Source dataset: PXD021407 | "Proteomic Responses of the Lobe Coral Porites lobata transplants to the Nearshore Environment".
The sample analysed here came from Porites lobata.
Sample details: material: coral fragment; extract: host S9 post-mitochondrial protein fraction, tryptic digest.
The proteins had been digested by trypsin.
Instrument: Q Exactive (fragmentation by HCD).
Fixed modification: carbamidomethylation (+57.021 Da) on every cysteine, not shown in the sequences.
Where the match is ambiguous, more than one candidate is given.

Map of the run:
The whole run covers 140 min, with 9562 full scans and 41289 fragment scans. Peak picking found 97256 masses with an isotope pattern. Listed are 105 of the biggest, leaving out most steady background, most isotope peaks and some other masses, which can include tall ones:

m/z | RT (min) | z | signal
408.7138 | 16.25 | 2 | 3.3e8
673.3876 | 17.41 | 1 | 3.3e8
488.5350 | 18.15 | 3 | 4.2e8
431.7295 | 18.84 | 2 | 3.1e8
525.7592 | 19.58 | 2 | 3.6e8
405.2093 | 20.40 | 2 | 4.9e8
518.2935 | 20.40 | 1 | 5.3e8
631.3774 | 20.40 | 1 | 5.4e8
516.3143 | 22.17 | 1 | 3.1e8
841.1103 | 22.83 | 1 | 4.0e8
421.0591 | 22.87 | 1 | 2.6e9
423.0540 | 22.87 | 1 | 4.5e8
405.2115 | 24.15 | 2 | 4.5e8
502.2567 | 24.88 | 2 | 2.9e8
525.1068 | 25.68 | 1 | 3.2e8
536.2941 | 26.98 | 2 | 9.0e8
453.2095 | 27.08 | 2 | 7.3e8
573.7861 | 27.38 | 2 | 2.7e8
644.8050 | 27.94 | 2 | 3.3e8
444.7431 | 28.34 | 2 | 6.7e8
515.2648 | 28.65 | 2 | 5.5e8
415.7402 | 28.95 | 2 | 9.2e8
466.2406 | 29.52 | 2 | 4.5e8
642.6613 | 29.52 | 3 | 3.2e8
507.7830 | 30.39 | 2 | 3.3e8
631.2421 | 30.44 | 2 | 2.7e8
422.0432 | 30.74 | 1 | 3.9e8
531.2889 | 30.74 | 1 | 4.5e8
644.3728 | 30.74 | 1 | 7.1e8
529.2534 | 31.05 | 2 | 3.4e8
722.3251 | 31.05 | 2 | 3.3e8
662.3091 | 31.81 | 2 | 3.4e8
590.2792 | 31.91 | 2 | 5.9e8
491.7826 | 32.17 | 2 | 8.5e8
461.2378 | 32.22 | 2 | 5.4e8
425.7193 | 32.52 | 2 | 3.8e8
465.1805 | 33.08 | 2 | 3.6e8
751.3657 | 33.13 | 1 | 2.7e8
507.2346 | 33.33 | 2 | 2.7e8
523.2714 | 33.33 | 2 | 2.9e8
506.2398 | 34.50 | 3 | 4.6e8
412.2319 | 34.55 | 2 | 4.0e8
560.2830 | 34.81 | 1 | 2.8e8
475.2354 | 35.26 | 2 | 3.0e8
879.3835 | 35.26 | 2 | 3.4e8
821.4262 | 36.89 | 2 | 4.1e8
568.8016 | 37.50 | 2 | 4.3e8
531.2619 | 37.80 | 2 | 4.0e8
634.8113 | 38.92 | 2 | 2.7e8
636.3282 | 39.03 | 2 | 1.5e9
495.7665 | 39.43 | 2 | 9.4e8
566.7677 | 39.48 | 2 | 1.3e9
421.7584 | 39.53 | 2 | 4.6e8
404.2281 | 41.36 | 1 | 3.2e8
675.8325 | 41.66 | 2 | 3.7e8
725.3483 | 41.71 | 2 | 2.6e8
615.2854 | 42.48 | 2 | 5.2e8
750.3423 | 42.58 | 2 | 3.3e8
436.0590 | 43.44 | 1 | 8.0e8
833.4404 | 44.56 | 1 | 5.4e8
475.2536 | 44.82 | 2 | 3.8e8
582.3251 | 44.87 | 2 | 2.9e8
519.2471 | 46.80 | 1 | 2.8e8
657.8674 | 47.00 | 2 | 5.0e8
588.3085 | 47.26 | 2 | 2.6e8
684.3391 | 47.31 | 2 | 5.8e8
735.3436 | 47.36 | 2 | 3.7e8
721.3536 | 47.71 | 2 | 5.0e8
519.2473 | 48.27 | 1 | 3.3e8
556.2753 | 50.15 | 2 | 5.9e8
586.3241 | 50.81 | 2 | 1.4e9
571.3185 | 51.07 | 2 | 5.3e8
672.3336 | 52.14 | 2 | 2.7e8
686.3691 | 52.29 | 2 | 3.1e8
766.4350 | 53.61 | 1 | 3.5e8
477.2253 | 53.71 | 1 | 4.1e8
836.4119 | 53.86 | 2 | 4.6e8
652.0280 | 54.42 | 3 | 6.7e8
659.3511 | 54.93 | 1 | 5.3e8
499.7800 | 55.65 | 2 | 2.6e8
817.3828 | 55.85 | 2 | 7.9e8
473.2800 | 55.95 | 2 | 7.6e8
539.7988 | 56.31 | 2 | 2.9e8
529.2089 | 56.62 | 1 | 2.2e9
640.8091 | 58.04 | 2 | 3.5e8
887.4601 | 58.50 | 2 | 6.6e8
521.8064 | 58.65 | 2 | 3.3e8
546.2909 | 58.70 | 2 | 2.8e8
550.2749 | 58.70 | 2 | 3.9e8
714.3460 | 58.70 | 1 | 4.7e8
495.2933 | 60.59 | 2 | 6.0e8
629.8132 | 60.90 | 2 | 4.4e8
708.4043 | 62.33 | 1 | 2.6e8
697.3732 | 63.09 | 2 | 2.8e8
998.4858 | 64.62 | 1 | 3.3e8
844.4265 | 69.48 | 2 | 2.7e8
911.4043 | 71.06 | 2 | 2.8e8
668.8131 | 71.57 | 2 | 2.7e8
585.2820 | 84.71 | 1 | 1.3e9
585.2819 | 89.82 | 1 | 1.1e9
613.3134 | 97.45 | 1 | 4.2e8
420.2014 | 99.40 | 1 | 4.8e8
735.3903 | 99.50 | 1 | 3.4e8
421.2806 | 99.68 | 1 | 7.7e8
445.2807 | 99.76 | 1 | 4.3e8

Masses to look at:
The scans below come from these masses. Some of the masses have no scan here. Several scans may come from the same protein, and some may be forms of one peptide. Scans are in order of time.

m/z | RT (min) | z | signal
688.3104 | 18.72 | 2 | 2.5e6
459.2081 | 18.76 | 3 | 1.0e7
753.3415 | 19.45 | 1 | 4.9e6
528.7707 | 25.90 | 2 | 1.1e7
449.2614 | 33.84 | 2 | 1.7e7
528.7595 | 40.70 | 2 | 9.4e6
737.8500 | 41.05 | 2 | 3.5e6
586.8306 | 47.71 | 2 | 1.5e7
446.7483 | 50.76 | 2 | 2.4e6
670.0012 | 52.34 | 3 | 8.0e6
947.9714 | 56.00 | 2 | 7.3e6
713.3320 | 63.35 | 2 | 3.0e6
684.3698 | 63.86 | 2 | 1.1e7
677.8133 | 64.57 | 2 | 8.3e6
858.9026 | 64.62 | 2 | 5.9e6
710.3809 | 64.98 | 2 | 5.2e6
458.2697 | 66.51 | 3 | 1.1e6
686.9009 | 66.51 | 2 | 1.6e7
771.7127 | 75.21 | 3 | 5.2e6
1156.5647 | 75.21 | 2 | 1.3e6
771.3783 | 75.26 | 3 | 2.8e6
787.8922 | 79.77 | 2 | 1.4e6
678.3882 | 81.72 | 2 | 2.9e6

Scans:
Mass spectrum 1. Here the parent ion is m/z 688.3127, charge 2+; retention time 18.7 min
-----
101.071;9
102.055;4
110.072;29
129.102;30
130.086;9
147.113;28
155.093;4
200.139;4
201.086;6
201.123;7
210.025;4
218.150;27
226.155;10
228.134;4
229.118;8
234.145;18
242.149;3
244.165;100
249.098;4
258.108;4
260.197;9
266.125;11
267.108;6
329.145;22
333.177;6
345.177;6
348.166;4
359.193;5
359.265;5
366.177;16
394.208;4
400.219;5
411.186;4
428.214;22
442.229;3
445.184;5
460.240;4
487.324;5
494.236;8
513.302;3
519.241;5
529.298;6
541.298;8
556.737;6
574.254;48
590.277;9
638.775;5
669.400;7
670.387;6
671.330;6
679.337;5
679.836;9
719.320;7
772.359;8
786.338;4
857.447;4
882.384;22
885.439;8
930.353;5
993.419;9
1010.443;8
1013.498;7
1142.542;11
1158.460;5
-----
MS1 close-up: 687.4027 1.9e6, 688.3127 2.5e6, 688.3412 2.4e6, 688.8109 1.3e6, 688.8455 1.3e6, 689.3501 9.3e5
Fragment assignments:
ion	m/z
y1 +K	147.113
y2 +A	218.150
y3 +D	333.177
y5 +GE	519.241
y6 +A	590.277
y7 +E	719.320
y8 +Y	882.384
y9 +Q	1010.443
y10²⁺ +H	574.254
y11²⁺ +E	638.775
b2 +VE	229.118
b3 +H	366.177
b4 +Q	494.236
b6 +YE	786.338
b10	1158.460
y1-H2O	129.102
y1-NH3	130.086
y2-H2O	200.139
y9-NH3	993.419
b3-H2O	348.166
a2	201.123
internal EAG	258.108
Imm-Q	101.071
Imm-E	102.055
Imm-H	110.072
Assignment: VEHQYEAGEDAK [0.99]

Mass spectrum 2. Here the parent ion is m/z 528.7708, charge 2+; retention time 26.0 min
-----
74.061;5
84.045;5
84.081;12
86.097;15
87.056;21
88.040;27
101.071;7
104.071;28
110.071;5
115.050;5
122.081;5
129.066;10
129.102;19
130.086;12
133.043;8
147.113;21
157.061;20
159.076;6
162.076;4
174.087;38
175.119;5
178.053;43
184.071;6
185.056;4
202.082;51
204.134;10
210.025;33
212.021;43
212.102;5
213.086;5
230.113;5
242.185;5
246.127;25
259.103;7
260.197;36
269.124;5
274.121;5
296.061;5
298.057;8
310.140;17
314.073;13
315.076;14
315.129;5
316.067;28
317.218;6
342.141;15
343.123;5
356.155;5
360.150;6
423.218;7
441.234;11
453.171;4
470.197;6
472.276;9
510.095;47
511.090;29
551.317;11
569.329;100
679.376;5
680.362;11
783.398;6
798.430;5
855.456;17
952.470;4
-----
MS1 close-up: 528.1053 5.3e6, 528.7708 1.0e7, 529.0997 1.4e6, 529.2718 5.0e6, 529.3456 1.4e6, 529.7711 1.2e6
Fragment assignments:
ion	m/z
y1 +K	147.113
y2 +L	260.197
y4 +PD	472.276
y5 +P	569.329
y7 +TQ	798.430
y8 +G	855.456
b2 +NS	202.082
b3 +G	259.103
b4 +T	360.150
y1-H2O	129.102
y1-NH3	130.086
y2-H2O	242.185
y5-H2O	551.317
y6-H2O	679.376
y6-NH3	680.362
b2-H2O	184.071
b2-NH3	185.056
b4-H2O	342.141
b4-NH3	343.123
b5-H2O	470.197
a1	87.056
a2	174.087
internal GT	159.076
internal TQ-H2O	212.102
internal PD	213.086
internal TQ	230.113
internal PPD	310.140
Imm-T	74.061
Imm-Q-NH3	84.045
Imm-K-NH3	84.081
Imm-L/I	86.097
Imm-D	88.040
Imm-Q	101.071
Assignment: NSGTQPPDLK [0.99]

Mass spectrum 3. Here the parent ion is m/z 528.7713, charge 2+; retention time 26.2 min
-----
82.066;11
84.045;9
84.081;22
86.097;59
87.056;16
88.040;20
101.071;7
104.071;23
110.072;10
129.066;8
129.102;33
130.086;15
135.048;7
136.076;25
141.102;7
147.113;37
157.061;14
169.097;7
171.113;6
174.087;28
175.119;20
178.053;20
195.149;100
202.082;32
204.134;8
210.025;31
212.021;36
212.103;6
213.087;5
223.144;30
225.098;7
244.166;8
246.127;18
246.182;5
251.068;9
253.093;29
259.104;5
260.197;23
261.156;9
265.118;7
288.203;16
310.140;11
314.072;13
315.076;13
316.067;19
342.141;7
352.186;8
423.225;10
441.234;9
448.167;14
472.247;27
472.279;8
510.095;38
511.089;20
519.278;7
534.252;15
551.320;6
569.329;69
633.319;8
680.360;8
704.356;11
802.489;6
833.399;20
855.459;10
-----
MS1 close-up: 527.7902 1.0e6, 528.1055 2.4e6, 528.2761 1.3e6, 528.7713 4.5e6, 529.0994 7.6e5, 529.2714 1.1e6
The same precursor as scan 2 and at about the same time. Recurring here: scan 2's b2, b3, y1, y2, y4, y5 and y8.
Fragment assignments:
ion	m/z
y1 +K	147.113
y2 +L	260.197
y4 +PD	472.279
y5 +P	569.329
y8 +GTQ	855.459
b2 +NS	202.082
b3 +G	259.104
y1-H2O	129.102
y1-NH3	130.086
y5-H2O	551.320
y6-NH3	680.360
b4-H2O	342.141
a1	87.056
a2	174.087
internal PPD	310.140
internal PPDL	423.225
Imm-Q-NH3	84.045
Imm-K-NH3	84.081
Imm-L/I	86.097
Imm-D	88.040
Imm-Q	101.071
Assignment: NSGTQPPDLK [0.99]

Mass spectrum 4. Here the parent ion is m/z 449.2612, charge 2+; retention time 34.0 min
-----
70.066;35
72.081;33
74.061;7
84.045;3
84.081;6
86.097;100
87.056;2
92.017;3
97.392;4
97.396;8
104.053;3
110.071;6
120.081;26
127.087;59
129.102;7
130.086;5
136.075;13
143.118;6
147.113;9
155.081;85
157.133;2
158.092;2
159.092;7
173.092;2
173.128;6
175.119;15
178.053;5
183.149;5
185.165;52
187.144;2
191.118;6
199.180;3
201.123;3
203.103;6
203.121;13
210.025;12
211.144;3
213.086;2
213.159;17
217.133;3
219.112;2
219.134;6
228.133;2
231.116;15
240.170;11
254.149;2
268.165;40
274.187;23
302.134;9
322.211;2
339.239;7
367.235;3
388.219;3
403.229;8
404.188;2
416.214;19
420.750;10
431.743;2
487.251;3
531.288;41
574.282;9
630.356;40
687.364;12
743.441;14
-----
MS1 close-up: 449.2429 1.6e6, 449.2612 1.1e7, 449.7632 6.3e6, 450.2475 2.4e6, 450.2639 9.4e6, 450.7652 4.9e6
Fragment assignments:
ion	m/z
y1 +R	175.119
y2 +V	274.187
y3 +E	403.229
y4 +Q	531.288
y5 +V	630.356
y6 +L	743.441
y7²⁺ +P	420.750
b2 +GP	155.081
b3 +L	268.165
b4 +V	367.235
y1-NH3	158.092
a2	127.087
a3	240.170
a4	339.239
internal PL-CO	183.149
internal LV-CO	185.165
internal PL	211.144
internal LV	213.159
internal VQ	228.133
Imm-P	70.066
Imm-V	72.081
Imm-E-H2O	84.045
Imm-L/I	86.097
Assignment: GPLVQEVR [0.99]

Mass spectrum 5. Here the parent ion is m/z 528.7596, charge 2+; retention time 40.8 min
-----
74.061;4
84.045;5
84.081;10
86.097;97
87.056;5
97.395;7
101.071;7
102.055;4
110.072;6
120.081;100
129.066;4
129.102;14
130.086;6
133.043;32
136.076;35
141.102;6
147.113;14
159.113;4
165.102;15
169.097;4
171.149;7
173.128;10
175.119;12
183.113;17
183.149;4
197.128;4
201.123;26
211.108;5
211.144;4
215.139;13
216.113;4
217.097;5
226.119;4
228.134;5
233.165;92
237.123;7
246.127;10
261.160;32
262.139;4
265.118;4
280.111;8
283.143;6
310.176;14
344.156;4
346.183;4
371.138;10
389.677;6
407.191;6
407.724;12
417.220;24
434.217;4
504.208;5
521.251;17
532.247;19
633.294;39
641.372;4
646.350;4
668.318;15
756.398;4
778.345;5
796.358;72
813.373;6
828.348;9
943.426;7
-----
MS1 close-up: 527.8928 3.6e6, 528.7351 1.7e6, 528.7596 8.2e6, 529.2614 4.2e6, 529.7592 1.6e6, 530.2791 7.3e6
Fragment assignments:
ion	m/z
y1 +R	175.119
y3 +NG	346.183
y4 +A	417.220
y5 +D	532.247
y6 +T	633.294
y7 +Y	796.358
y8 +F	943.426
b2 +LF	261.160
y7-H2O	778.345
y7-H2O²⁺	389.677
a2	233.165
internal YT-CO	237.123
internal YT	265.118
Imm-T	74.061
Imm-L/I	86.097
Imm-N	87.056
Imm-F	120.081
Imm-Y	136.076
Assignment: LFYTDANGR [0.99]

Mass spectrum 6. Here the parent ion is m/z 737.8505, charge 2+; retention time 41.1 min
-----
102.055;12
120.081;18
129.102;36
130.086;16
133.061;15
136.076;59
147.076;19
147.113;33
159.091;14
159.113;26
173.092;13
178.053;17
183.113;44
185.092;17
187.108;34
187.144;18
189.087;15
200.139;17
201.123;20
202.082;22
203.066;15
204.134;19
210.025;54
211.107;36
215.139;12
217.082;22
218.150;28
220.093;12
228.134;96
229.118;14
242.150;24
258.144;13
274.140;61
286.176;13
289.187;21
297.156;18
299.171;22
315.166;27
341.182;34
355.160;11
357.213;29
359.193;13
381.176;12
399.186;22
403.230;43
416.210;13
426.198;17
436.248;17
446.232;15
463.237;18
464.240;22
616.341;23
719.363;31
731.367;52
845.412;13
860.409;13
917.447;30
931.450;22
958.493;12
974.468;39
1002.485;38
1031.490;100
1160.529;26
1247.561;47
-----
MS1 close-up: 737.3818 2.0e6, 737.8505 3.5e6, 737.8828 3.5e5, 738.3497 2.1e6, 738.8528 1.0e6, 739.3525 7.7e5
Fragment assignments:
ion	m/z
y1 +K	147.113
y2 +A	218.150
y3 +A	289.187
y4 +N	403.230
y6 +NV	616.341
y7 +D	731.367
y8 +W	917.447
y9 +G	974.468
y10 +G	1031.490
y11 +E	1160.529
y12 +S	1247.561
b2 +LN	228.134
b3 +S	315.166
y1-H2O	129.102
y1-NH3	130.086
y2-NH3	201.123
b2-NH3	211.107
b3-H2O	297.156
b4-H2O	426.198
a2	200.139
internal SE-CO	189.087
internal NS	202.082
internal SE	217.082
Imm-E	102.055
Imm-W	159.091
Assignment: LNSEGGWDNVNAAK [0.99]

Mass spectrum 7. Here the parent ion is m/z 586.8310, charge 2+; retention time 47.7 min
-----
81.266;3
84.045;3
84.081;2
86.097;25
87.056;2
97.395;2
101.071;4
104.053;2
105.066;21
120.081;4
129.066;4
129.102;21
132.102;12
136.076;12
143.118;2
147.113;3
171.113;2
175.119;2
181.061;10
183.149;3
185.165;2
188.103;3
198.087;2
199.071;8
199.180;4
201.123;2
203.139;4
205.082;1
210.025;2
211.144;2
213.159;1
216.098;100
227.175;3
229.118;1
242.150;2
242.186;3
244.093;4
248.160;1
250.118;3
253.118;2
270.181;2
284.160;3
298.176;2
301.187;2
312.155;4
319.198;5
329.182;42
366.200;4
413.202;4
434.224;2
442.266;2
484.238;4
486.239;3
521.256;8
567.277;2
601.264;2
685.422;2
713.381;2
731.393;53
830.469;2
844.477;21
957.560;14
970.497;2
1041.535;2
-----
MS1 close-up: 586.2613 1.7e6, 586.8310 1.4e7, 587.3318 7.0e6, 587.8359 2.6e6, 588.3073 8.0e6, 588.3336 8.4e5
Fragment assignments:
ion	m/z
y1 +K	147.113
y2 +T	248.160
y3 +A	319.198
y4 +D	434.224
y5 +S	521.256
y7 +PI	731.393
y7²⁺	366.200
y8 +L	844.477
y9 +I	957.560
b2 +SQ	216.098
b3 +I	329.182
b4 +L	442.266
y1-H2O	129.102
y7-H2O	713.381
b2-H2O	198.087
b2-NH3	199.071
b3-NH3	312.155
a2	188.103
a3	301.187
internal LP-CO	183.149
internal IL-CO	199.180
internal IS	201.123
internal LP	211.144
internal IL	227.175
internal QI	242.150
internal PIS	298.176
internal PISD	413.202
internal PISDA	484.238
Imm-Q-NH3	84.045
Imm-K-NH3	84.081
Imm-L/I	86.097
Imm-Q	101.071
Assignment: SQILPISDATK [0.99]

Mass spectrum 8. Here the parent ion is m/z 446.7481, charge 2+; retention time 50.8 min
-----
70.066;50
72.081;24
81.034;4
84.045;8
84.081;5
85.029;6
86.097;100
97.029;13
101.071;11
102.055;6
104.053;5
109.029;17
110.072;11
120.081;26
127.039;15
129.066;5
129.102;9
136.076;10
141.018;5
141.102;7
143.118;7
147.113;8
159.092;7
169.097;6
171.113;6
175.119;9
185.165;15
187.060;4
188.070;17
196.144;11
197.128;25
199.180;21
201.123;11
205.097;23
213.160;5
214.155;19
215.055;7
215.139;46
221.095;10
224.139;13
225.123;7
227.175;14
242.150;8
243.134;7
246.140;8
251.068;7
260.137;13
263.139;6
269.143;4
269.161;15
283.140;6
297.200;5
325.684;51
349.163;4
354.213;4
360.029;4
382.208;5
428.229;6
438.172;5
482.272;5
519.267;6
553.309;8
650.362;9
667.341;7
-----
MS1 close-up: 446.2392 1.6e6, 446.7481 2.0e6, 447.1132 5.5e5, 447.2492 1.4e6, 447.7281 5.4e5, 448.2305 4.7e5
Fragment assignments:
ion	m/z
y2 +HL	269.161
y4 +NV	482.272
y5 +A	553.309
y6 +P	650.362
y6²⁺	325.684
b2 +EL	243.134
b2-H2O	225.123
a1	102.055
a2	215.139
internal PA-CO	141.102
internal PA	169.097
internal PAN	283.140
internal PANV	382.208
internal PANVH	519.267
Imm-P	70.066
Imm-V	72.081
Imm-E-H2O	84.045
Imm-L/I	86.097
Imm-H	110.072
Assignment: ELPANVHL [0.95]

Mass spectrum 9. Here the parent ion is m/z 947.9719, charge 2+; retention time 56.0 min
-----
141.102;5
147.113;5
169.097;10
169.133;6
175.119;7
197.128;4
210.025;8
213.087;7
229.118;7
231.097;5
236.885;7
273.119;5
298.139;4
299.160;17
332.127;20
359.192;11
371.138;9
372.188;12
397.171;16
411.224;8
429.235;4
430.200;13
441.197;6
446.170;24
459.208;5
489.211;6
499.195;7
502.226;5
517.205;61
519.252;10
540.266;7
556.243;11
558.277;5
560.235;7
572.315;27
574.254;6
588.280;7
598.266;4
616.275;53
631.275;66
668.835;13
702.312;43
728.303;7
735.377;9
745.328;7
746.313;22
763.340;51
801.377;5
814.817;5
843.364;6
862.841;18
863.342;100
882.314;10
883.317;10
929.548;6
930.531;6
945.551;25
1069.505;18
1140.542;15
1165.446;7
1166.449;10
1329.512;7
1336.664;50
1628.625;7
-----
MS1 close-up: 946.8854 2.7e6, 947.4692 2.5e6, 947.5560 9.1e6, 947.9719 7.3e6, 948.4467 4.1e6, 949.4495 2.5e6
Fragment assignments:
ion	m/z
y1 +R	175.119
y5	572.315
y6 +Y	735.377
y9 +GNY	1069.505
y10 +A	1140.542
y12 +PV	1336.664
y12²⁺	668.835
b2 +LD	229.118
b4 +VT	429.235
b5 +E	558.277
b4-H2O	411.224
b5-H2O	540.266
Assignment: LDVTEPVAGNYYPVNSR picked at isotope +1 [0.99]

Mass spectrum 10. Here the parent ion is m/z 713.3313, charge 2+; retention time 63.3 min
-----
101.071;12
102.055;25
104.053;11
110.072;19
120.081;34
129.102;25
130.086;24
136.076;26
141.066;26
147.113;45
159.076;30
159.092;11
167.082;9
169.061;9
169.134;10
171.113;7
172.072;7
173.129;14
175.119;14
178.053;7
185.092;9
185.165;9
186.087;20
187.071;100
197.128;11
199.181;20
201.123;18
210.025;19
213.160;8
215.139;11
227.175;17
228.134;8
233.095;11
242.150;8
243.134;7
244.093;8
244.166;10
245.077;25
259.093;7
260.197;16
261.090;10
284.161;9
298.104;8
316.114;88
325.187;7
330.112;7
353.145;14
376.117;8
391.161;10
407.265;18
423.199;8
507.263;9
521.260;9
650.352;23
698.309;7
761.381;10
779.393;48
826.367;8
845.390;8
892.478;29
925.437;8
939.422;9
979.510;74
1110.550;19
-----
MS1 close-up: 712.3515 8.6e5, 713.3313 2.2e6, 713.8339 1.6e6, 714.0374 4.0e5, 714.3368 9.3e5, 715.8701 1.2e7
Fragment assignments:
ion	m/z
y1 +K	147.113
y2 +I	260.197
y3 +F	407.265
y5 +NE	650.352
y6 +E	779.393
y7 +I	892.478
y8 +S	979.510
y9 +M	1110.550
b2 +AD	187.071
b3 +E	316.114
y1-H2O	129.102
y1-NH3	130.086
y6-H2O	761.381
b2-H2O	169.061
b3-H2O	298.104
a2	159.076
internal SI-CO	173.129
internal SI	201.123
internal IE-CO	215.139
internal EM-CO	233.095
internal IE	243.134
internal EN	244.093
internal DE	245.077
internal EM	261.090
internal DEM	376.117
internal NEF	391.161
Imm-E	102.055
Imm-M	104.053
Imm-F	120.081
Assignment: ADEMSIENEFIK [0.99]

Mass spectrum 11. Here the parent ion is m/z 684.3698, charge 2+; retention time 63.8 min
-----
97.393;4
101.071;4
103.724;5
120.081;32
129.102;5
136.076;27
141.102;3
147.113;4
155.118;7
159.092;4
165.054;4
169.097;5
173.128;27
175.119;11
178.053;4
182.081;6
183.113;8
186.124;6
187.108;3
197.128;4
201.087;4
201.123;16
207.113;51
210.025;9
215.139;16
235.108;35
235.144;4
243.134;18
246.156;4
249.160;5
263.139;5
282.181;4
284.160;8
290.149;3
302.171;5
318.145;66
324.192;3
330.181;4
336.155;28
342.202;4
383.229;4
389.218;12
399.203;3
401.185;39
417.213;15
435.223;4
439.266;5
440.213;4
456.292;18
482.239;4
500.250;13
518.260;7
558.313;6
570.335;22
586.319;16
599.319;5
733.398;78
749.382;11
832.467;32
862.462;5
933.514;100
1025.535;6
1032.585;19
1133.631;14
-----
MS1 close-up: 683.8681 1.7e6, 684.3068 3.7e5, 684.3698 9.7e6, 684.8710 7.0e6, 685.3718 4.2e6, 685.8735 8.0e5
Fragment assignments:
ion	m/z
y1 +R	175.119
y2 +A	246.156
y4 +PI	456.292
y5 +N	570.335
y6 +Y	733.398
y7 +V	832.467
y8 +T	933.514
y9 +V	1032.585
y10 +T	1133.631
b2 +SF	235.108
b3 +T	336.155
b4 +V	435.223
y4-NH3	439.266
y10-H2O²⁺	558.313
b3-H2O	318.145
b4-H2O	417.213
b5-H2O	518.260
a2	207.113
internal TV-CO	173.128
internal TV-H2O	183.113
internal TV	201.123
internal VY-CO	235.144
internal VY	263.139
internal PIA	282.181
internal TVT-H2O	284.160
internal TVT	302.171
Imm-F	120.081
Imm-Y	136.076
Assignment: SFTVTVYNPIAR [0.99]
Probably mixed in: ELVYLYPNIDK (2+), giving y1 147.113, b2 243.134, b3 342.202, y5 586.319, y6 749.382, y7 862.462, y8 1025.535

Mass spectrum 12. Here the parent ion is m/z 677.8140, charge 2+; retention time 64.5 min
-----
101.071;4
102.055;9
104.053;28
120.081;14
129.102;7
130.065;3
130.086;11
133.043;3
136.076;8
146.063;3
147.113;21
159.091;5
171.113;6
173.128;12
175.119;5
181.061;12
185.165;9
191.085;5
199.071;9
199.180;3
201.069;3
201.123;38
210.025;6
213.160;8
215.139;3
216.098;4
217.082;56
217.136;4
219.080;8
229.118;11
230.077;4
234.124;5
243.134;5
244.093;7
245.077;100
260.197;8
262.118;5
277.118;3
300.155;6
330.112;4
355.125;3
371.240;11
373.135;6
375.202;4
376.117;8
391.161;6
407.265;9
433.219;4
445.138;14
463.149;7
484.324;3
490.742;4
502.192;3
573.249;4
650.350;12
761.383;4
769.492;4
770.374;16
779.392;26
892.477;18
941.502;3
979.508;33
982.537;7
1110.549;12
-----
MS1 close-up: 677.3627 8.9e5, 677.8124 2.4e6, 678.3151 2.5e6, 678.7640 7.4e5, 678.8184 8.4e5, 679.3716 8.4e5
Relative to scan 10, the neutral mass is about 71.03 Da lighter. Shared peaks include that scan's y1, y2, y3, y5, y6, y7, y8 and y9. Moved by the same mass: that scan's b3 to 245.077 (b2 here).
Fragment assignments:
ion	m/z
y1 +K	147.113
y2 +I	260.197
y3 +F	407.265
y5 +NE	650.350
y6 +E	779.392
y7 +I	892.477
y8 +S	979.508
y9 +M	1110.549
b2 +DE	245.077
b3 +M	376.117
b4 +S	463.149
y1-H2O	129.102
y1-NH3	130.086
y6-H2O	761.383
b4-H2O	445.138
a2	217.082
internal SI-CO	173.128
internal MS-CO	191.085
internal MS-H2O	201.069
internal SI	201.123
internal IE-CO	215.139
internal EN-CO	216.098
internal MS	219.080
internal IE	243.134
internal EN	244.093
internal EF	277.118
internal ENE-H2O	355.125
internal ENE	373.135
internal NEF	391.161
Imm-E	102.055
Imm-M	104.053
Imm-F	120.081
Assignment: DEMSIENEFIK [0.99]

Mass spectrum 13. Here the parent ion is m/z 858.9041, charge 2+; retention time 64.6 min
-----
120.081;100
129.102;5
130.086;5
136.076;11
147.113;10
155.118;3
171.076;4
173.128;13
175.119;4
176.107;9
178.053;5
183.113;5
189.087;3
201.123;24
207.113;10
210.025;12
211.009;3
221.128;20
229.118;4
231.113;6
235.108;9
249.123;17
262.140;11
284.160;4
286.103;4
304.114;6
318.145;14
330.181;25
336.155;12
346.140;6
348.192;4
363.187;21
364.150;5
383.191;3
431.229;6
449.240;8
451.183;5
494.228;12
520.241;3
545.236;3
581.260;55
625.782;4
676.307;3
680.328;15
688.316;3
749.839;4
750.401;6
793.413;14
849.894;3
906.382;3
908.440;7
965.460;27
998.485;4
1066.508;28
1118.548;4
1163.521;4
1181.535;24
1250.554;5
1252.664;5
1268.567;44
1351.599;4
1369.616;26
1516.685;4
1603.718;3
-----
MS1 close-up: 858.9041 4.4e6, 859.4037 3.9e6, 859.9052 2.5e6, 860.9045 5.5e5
Fragment assignments:
ion	m/z
y1 +K	147.113
y2 +D	262.140
y3 +T	363.187
y4 +M	494.228
y5 +S	581.260
y6 +V	680.328
y7 +L	793.413
y8 +D	908.440
y9 +G	965.460
y10 +T	1066.508
y11 +D	1181.535
y12 +S	1268.567
y13 +T	1369.616
y14 +F	1516.685
y15 +S	1603.718
b2 +LS	201.123
b3 +F	348.192
b4 +T	449.240
y1-H2O	129.102
y1-NH3	130.086
y11-H2O	1163.521
y12-H2O	1250.554
y12-H2O²⁺	625.782
y13-H2O	1351.599
y13-H2O²⁺	676.307
y14-H2O²⁺	749.839
b2-H2O	183.113
b3-H2O	330.181
b4-H2O	431.229
b9-H2O	906.382
a2	173.128
parent-H2O²⁺	849.894
internal TS-H2O	171.076
internal TS	189.087
internal SF-CO	207.113
internal FT-CO	221.128
internal DL	229.118
internal FT-H2O	231.113
internal SF	235.108
internal FT	249.123
internal TSD-H2O	286.103
internal TSD	304.114
internal SFT-H2O	318.145
internal SFT	336.155
internal FTSD	451.183
Imm-F	120.081
Assignment: LSFTSDTGDLVSMTDK [0.99]

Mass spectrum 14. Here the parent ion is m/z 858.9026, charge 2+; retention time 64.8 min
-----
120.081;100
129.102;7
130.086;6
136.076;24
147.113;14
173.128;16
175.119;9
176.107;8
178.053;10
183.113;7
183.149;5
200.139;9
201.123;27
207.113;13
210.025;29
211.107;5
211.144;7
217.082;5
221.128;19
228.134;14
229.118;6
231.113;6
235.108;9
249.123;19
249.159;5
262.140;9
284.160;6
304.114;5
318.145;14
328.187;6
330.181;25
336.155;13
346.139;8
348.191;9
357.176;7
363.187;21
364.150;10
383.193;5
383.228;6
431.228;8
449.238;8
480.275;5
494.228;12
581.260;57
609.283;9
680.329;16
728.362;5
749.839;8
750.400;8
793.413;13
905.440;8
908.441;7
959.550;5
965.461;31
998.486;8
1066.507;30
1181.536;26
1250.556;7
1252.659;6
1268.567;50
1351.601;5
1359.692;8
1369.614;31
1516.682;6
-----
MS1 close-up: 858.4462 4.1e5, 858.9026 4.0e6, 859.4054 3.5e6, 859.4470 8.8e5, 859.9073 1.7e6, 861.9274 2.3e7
Same precursor as scan 13 and at about the same time. Shared peaks include scan 13's y7, y8, y9, y10, y11, y12, y13 and y14.
Fragment assignments:
ion	m/z
y1 +K	147.113
y2 +D	262.140
y3 +T	363.187
y4 +M	494.228
y5 +S	581.260
y6 +V	680.329
y7 +L	793.413
y8 +D	908.441
y9 +G	965.461
y10 +T	1066.507
y11 +D	1181.536
y12 +S	1268.567
y13 +T	1369.614
y14 +F	1516.682
b2 +LS	201.123
b3 +F	348.191
b4 +T	449.238
y1-H2O	129.102
y1-NH3	130.086
y12-H2O	1250.556
y13-H2O	1351.601
y14-H2O²⁺	749.839
b2-H2O	183.113
b3-H2O	330.181
b4-H2O	431.228
a2	173.128
internal SF-CO	207.113
internal DT	217.082
internal FT-CO	221.128
internal DL	229.118
internal FT-H2O	231.113
internal SF	235.108
internal FT	249.123
internal TSD	304.114
internal SFT-H2O	318.145
internal DLV	328.187
internal SFT	336.155
Imm-F	120.081
Assignment: LSFTSDTGDLVSMTDK [0.99]

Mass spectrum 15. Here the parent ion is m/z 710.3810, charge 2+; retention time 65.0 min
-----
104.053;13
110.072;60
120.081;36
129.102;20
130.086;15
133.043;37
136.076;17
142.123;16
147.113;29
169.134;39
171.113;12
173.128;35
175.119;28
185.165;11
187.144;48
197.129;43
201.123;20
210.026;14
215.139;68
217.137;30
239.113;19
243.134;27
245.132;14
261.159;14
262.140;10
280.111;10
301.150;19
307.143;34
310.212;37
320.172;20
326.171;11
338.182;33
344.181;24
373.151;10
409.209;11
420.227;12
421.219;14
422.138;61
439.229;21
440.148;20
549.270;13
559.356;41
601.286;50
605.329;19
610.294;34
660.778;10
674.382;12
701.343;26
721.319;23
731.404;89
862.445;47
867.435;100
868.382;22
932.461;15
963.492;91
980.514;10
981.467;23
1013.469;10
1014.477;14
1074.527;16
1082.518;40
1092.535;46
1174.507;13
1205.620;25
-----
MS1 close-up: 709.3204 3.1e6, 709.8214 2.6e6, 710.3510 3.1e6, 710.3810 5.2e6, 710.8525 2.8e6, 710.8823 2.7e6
Fragment assignments:
ion	m/z
y1 +R	175.119
y5	559.356
y6 +D	674.382
y7 +G	731.404
y8 +M	862.445
y9 +T	963.492
y10 +E	1092.535
y11 +L	1205.620
b2 +LT	215.139
y10-H2O	1074.527
b2-H2O	197.129
b3-H2O	310.212
a2	187.144
internal TLE-H2O	326.171
internal TLE	344.181
Imm-M	104.053
Assignment: LTLETMGDSALIR [0.99]

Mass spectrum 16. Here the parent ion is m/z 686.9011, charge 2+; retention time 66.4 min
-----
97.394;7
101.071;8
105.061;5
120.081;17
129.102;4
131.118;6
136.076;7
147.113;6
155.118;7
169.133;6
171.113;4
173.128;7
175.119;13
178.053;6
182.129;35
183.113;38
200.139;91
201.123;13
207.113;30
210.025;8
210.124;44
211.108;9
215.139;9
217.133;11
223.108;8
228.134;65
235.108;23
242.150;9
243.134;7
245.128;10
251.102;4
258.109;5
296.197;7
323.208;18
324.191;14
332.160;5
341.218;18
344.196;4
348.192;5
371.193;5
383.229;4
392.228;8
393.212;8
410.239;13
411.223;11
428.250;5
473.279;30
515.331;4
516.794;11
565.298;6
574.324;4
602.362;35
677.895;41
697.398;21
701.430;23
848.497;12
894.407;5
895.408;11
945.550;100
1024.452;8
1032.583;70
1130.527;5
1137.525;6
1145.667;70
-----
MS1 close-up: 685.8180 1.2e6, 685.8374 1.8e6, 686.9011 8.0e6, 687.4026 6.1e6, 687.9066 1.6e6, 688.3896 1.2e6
Fragment assignments:
ion	m/z
y1 +R	175.119
y4 +QVI	515.331
y5 +S	602.362
y6 +V	701.430
y7 +F	848.497
y8 +P	945.550
y8²⁺	473.279
y9 +S	1032.583
y9²⁺	516.794
y10 +I	1145.667
b2 +QV	228.134
b3 +I	341.218
b4 +S	428.250
b2-H2O	210.124
b2-NH3	211.108
b3-H2O	323.208
b3-NH3	324.191
b4-H2O	410.239
b4-NH3	411.223
a1	101.071
a2	200.139
parent-H2O²⁺	677.895
internal IS-CO	173.128
internal IS-H2O	183.113
internal IS	201.123
internal PF-CO	217.133
internal PF	245.128
internal SPF	332.160
internal PFV	344.196
Imm-F	120.081
Assignment: QVISPFVSQVIR [0.99]

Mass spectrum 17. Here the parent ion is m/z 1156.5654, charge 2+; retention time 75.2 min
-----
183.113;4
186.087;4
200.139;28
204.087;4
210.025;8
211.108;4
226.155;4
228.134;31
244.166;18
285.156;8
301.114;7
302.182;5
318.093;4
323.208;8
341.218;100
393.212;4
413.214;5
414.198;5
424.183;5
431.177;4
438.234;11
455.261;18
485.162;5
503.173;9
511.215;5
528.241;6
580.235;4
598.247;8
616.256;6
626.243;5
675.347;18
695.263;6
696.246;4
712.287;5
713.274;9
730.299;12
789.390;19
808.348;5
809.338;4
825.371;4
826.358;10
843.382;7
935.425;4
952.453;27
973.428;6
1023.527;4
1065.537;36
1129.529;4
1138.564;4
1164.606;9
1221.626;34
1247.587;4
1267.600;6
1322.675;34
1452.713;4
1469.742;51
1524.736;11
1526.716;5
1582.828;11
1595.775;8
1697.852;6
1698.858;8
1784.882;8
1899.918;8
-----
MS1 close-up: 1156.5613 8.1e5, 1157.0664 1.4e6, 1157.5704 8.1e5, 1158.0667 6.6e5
Fragment assignments:
ion	m/z
y2 +PK	244.166
y3 +P	341.218
y4 +N	455.261
y6 +GY	675.347
y7 +N	789.390
y8 +Y	952.453
y9 +L	1065.537
y10 +V	1164.606
y11 +G	1221.626
y12 +T	1322.675
y13 +F	1469.742
y14 +I	1582.828
y15 +D	1697.852
y16 +S	1784.882
y17 +D	1899.918
b2 +NL	228.134
b3 +G	285.156
b4 +Q	413.214
b5 +D	528.241
b7 +SD	730.299
b8 +I	843.382
b12	1247.587
y2-H2O	226.155
y3-H2O	323.208
y4-NH3	438.234
y8-NH3	935.425
y13-NH3	1452.713
b2-NH3	211.108
b5-NH3	511.215
b6-NH3	598.247
b7-H2O	712.287
b7-NH3	713.274
b8-H2O	825.371
b8-NH3	826.358
b9-NH3	973.428
a2	200.139
internal GQ	186.087
internal GQD	301.114
internal DSD	318.093
internal LGQD	414.198
internal DSDI	431.177
y15 iso1	1698.858
Assignment: NLGQDSDIFTGVLYNGYNPPK [0.99]
Probably mixed in: GTGGADEMAGSLEDGEVMYGLVR (2+), giving y9 1023.527, y11 1267.600, y14 1524.736, y15 1595.775

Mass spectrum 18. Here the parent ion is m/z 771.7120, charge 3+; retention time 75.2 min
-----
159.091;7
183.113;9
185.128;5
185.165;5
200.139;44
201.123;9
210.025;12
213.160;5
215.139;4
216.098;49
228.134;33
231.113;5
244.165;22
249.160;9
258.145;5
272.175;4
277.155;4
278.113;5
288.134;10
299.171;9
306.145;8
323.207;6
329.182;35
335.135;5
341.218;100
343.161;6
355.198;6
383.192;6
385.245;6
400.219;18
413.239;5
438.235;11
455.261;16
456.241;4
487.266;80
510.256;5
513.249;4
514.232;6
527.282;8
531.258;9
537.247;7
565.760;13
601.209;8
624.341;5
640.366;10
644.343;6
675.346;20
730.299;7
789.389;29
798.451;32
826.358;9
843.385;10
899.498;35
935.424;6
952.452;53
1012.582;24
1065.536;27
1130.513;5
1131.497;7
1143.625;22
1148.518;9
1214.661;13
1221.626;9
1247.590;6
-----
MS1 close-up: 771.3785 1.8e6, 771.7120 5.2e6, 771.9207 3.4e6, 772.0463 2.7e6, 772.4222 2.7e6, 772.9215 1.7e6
Fragment assignments:
ion	m/z
y2 +PK	244.165
y3 +P	341.218
y4 +N	455.261
y6 +GY	675.346
y7 +N	789.389
y8 +Y	952.452
y9 +L	1065.536
y11 +GV	1221.626
b2 +NL	228.134
b7	730.299
b8 +I	843.385
b11 +FTG	1148.518
b12 +V	1247.590
y3-H2O	323.207
y4-NH3	438.235
y8-NH3	935.424
b8-NH3	826.358
b11-H2O	1130.513
b11-NH3	1131.497
a2	200.139
internal VL-CO	185.165
internal VL	213.160
internal LY-CO	249.160
internal TGV	258.145
internal LY	277.155
internal YN	278.113
internal FTG-H2O	288.134
internal LGQ	299.171
internal FTG	306.145
internal YNG	335.135
Assignment: NLGQDSDIFTGVLYNGYNPPK picked at isotope +1 [0.99]

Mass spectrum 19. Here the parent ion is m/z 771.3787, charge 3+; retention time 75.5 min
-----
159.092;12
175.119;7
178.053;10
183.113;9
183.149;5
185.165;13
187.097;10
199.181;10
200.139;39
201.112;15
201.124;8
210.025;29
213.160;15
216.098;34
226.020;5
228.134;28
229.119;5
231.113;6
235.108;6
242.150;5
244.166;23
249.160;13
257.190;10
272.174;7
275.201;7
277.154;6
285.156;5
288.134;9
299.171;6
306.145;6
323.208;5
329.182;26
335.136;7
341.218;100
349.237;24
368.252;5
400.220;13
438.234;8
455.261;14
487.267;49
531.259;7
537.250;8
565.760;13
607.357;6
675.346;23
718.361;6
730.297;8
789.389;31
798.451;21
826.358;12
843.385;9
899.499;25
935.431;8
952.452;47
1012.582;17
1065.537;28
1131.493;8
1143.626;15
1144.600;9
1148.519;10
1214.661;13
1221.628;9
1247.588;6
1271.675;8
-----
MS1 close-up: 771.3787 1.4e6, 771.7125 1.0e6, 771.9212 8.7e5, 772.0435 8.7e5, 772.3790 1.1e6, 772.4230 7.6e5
Same neutral mass as scan 17, at another charge and at about the same time. Recurring here: that scan's y2, y3, y4, y6, y7, y8, y9 and y11.
Fragment assignments:
ion	m/z
y2 +PK	244.166
y3 +P	341.218
y4 +N	455.261
y6 +GY	675.346
y7 +N	789.389
y8 +Y	952.452
y9 +L	1065.537
y11 +GV	1221.628
b2 +NL	228.134
b3 +G	285.156
b7	730.297
b8 +I	843.385
b11 +FTG	1148.519
b12 +V	1247.588
y3-H2O	323.208
y4-NH3	438.234
y8-NH3	935.431
b8-NH3	826.358
b11-NH3	1131.493
a2	200.139
internal VL-CO	185.165
internal DI-CO	201.124
internal VL	213.160
internal DI	229.119
internal LY-CO	249.160
internal LY	277.154
internal FTG-H2O	288.134
internal LGQ	299.171
internal FTG	306.145
internal YNG	335.136
Assignment: NLGQDSDIFTGVLYNGYNPPK [0.99]
Probably mixed in: TNLAMITPTIPGWK (2+), giving b2 216.098, b3 329.182, b4 400.220, y4 487.267, b5 531.259, y7 798.451, y8 899.499, y9 1012.582, y10 1143.626, y11 1214.661

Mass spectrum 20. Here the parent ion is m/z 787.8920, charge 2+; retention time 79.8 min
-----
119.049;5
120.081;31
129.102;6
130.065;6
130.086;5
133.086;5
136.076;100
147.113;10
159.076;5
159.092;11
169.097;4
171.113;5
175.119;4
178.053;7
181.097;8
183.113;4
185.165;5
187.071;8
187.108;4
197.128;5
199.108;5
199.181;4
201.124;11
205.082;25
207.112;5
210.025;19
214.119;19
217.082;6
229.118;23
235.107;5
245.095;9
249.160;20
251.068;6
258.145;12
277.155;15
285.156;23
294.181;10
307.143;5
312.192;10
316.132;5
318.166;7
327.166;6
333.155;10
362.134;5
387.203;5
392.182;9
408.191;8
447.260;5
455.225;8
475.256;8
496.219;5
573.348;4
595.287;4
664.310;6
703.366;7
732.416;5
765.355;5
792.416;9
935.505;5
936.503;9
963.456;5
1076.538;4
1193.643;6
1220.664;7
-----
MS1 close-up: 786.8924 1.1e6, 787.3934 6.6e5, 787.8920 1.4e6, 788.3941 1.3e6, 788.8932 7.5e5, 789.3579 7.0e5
Fragment assignments:
ion	m/z
y2 +DA	205.082
y3 +L	318.166
y7	792.416
b2 +VN	214.119
b3 +A	285.156
b5 +FY	595.287
y2-H2O	187.071
b6-H2O	664.310
b7-H2O	765.355
b9-H2O	963.456
b10-H2O	1076.538
internal PTL-H2O	294.181
internal PTL	312.192
internal NAF	333.155
internal YLD	392.182
internal PTLY	475.256
internal NAFY	496.219
internal PTLYLD	703.366
Imm-F	120.081
Imm-Y	136.076
Assignment: VNAFYSTPTLYLDA [0.90]

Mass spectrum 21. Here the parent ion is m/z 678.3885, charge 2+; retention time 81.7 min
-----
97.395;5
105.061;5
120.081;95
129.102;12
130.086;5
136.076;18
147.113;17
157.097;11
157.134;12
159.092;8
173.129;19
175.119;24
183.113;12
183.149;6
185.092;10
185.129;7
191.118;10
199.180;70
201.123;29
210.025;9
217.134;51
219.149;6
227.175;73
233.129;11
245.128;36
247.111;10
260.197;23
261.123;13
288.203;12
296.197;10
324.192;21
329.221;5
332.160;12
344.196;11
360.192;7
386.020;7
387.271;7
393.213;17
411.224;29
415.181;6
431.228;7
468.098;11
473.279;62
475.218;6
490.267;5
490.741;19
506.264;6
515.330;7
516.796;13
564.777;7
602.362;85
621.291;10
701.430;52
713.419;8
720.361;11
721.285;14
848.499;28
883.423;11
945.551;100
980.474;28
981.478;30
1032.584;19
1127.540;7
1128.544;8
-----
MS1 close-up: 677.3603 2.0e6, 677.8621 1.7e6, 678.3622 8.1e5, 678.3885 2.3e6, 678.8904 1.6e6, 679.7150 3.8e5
Relative to scan 16, the neutral mass is about 17.03 Da lighter. The peaks in common include scan 16's y4, y5, y6, y7, y8, y8²⁺, y9 and y9²⁺. Moved by the same mass: that scan's b3 to 324.192, b4 to 411.224.
Fragment assignments:
ion	m/z
y1 +R	175.119
y2 +I	288.203
y3 +V	387.271
y4 +Q	515.330
y5 +S	602.362
y6 +V	701.430
y7 +F	848.499
y8 +P	945.551
y8²⁺	473.279
y9 +S	1032.584
y9²⁺	516.796
b3 +[Gln->pyro-Glu]-QVI	324.192
b4 +S	411.224
b4-H2O	393.213
b5-H2O	490.267
a2	183.113
a3	296.197
internal SP-CO	157.097
internal IS-CO	173.129
internal SP	185.092
internal IS	201.123
internal PF-CO	217.134
internal PF	245.128
internal SPF	332.160
internal PFV	344.196
internal SPFV	431.228
Imm-F	120.081
Assignment: [Gln->pyro-Glu]-QVISPFVSQVIR [0.99]
Probably mixed in: LLFPYVDMDIK (2+), giving y1 147.113, b2 227.175, y2 260.197, y4 506.264, y5 621.291, y6 720.361, y7 883.423, y8 980.474, y9 1127.540

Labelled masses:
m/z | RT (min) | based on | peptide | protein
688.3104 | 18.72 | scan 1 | VEHQYEAGEDAK | alpha-mannosidase (A0ABN8QKX6)
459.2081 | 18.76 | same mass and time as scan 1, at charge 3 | VEHQYEAGEDAK | alpha-mannosidase (A0ABN8QKX6)
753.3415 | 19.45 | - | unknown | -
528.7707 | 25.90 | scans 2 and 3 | NSGTQPPDLK | alpha-mannosidase (A0ABN8QKX6)
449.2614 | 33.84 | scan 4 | GPLVQEVR | alpha-mannosidase (A0ABN8QKX6)
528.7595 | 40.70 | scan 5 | LFYTDANGR | alpha-mannosidase (A0ABN8QKX6)
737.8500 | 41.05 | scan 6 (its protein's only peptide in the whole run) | LNSEGGWDNVNAAK | Uncharacterized protein (A0ABN8RKC8) (rests on one peptide)
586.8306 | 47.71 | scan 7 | SQILPISDATK | alpha-mannosidase (A0ABN8QKX6)
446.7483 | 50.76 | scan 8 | ELPANVHL | alpha-mannosidase (A0ABN8QKX6)
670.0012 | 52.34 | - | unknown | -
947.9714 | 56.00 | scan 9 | LDVTEPVAGNYYPVNSR picked at isotope +1 | alpha-mannosidase (A0ABN8QKX6)
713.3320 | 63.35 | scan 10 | ADEMSIENEFIK | alpha-mannosidase (A0ABN8QKX6)
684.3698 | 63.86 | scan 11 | SFTVTVYNPIAR | alpha-mannosidase (A0ABN8QKX6)
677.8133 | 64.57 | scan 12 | DEMSIENEFIK | alpha-mannosidase (A0ABN8QKX6)
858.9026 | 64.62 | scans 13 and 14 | LSFTSDTGDLVSMTDK | alpha-mannosidase (A0ABN8QKX6)
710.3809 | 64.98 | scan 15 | LTLETMGDSALIR | alpha-mannosidase (A0ABN8QKX6)
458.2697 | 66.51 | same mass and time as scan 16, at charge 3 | QVISPFVSQVIR | alpha-mannosidase (A0ABN8QKX6)
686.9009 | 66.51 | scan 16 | QVISPFVSQVIR | alpha-mannosidase (A0ABN8QKX6)
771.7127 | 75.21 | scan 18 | NLGQDSDIFTGVLYNGYNPPK picked at isotope +1 | alpha-mannosidase (A0ABN8QKX6)
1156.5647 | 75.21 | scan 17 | NLGQDSDIFTGVLYNGYNPPK | alpha-mannosidase (A0ABN8QKX6)
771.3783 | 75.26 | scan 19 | NLGQDSDIFTGVLYNGYNPPK | alpha-mannosidase (A0ABN8QKX6)
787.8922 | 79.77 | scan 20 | VNAFYSTPTLYLDA | alpha-mannosidase (A0ABN8QKX6)
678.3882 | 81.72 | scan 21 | [Gln->pyro-Glu]-QVISPFVSQVIR | alpha-mannosidase (A0ABN8QKX6)

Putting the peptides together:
- Scans 1, 2, 3, 4, 5, 7, 8, 9, 10, 11, 12, 13, 14, 15, 16, 17, 18, 19, 20 and 21: 15 peptides of alpha-mannosidase (PLOB_00007217, A0ABN8QKX6). These scans cover residues 531-551, 631-644, 766-775, 793-804, 831-841, 896-923, 977-996, 1036-1044, 1059-1075 and 1192-1224 of its 1316 residues.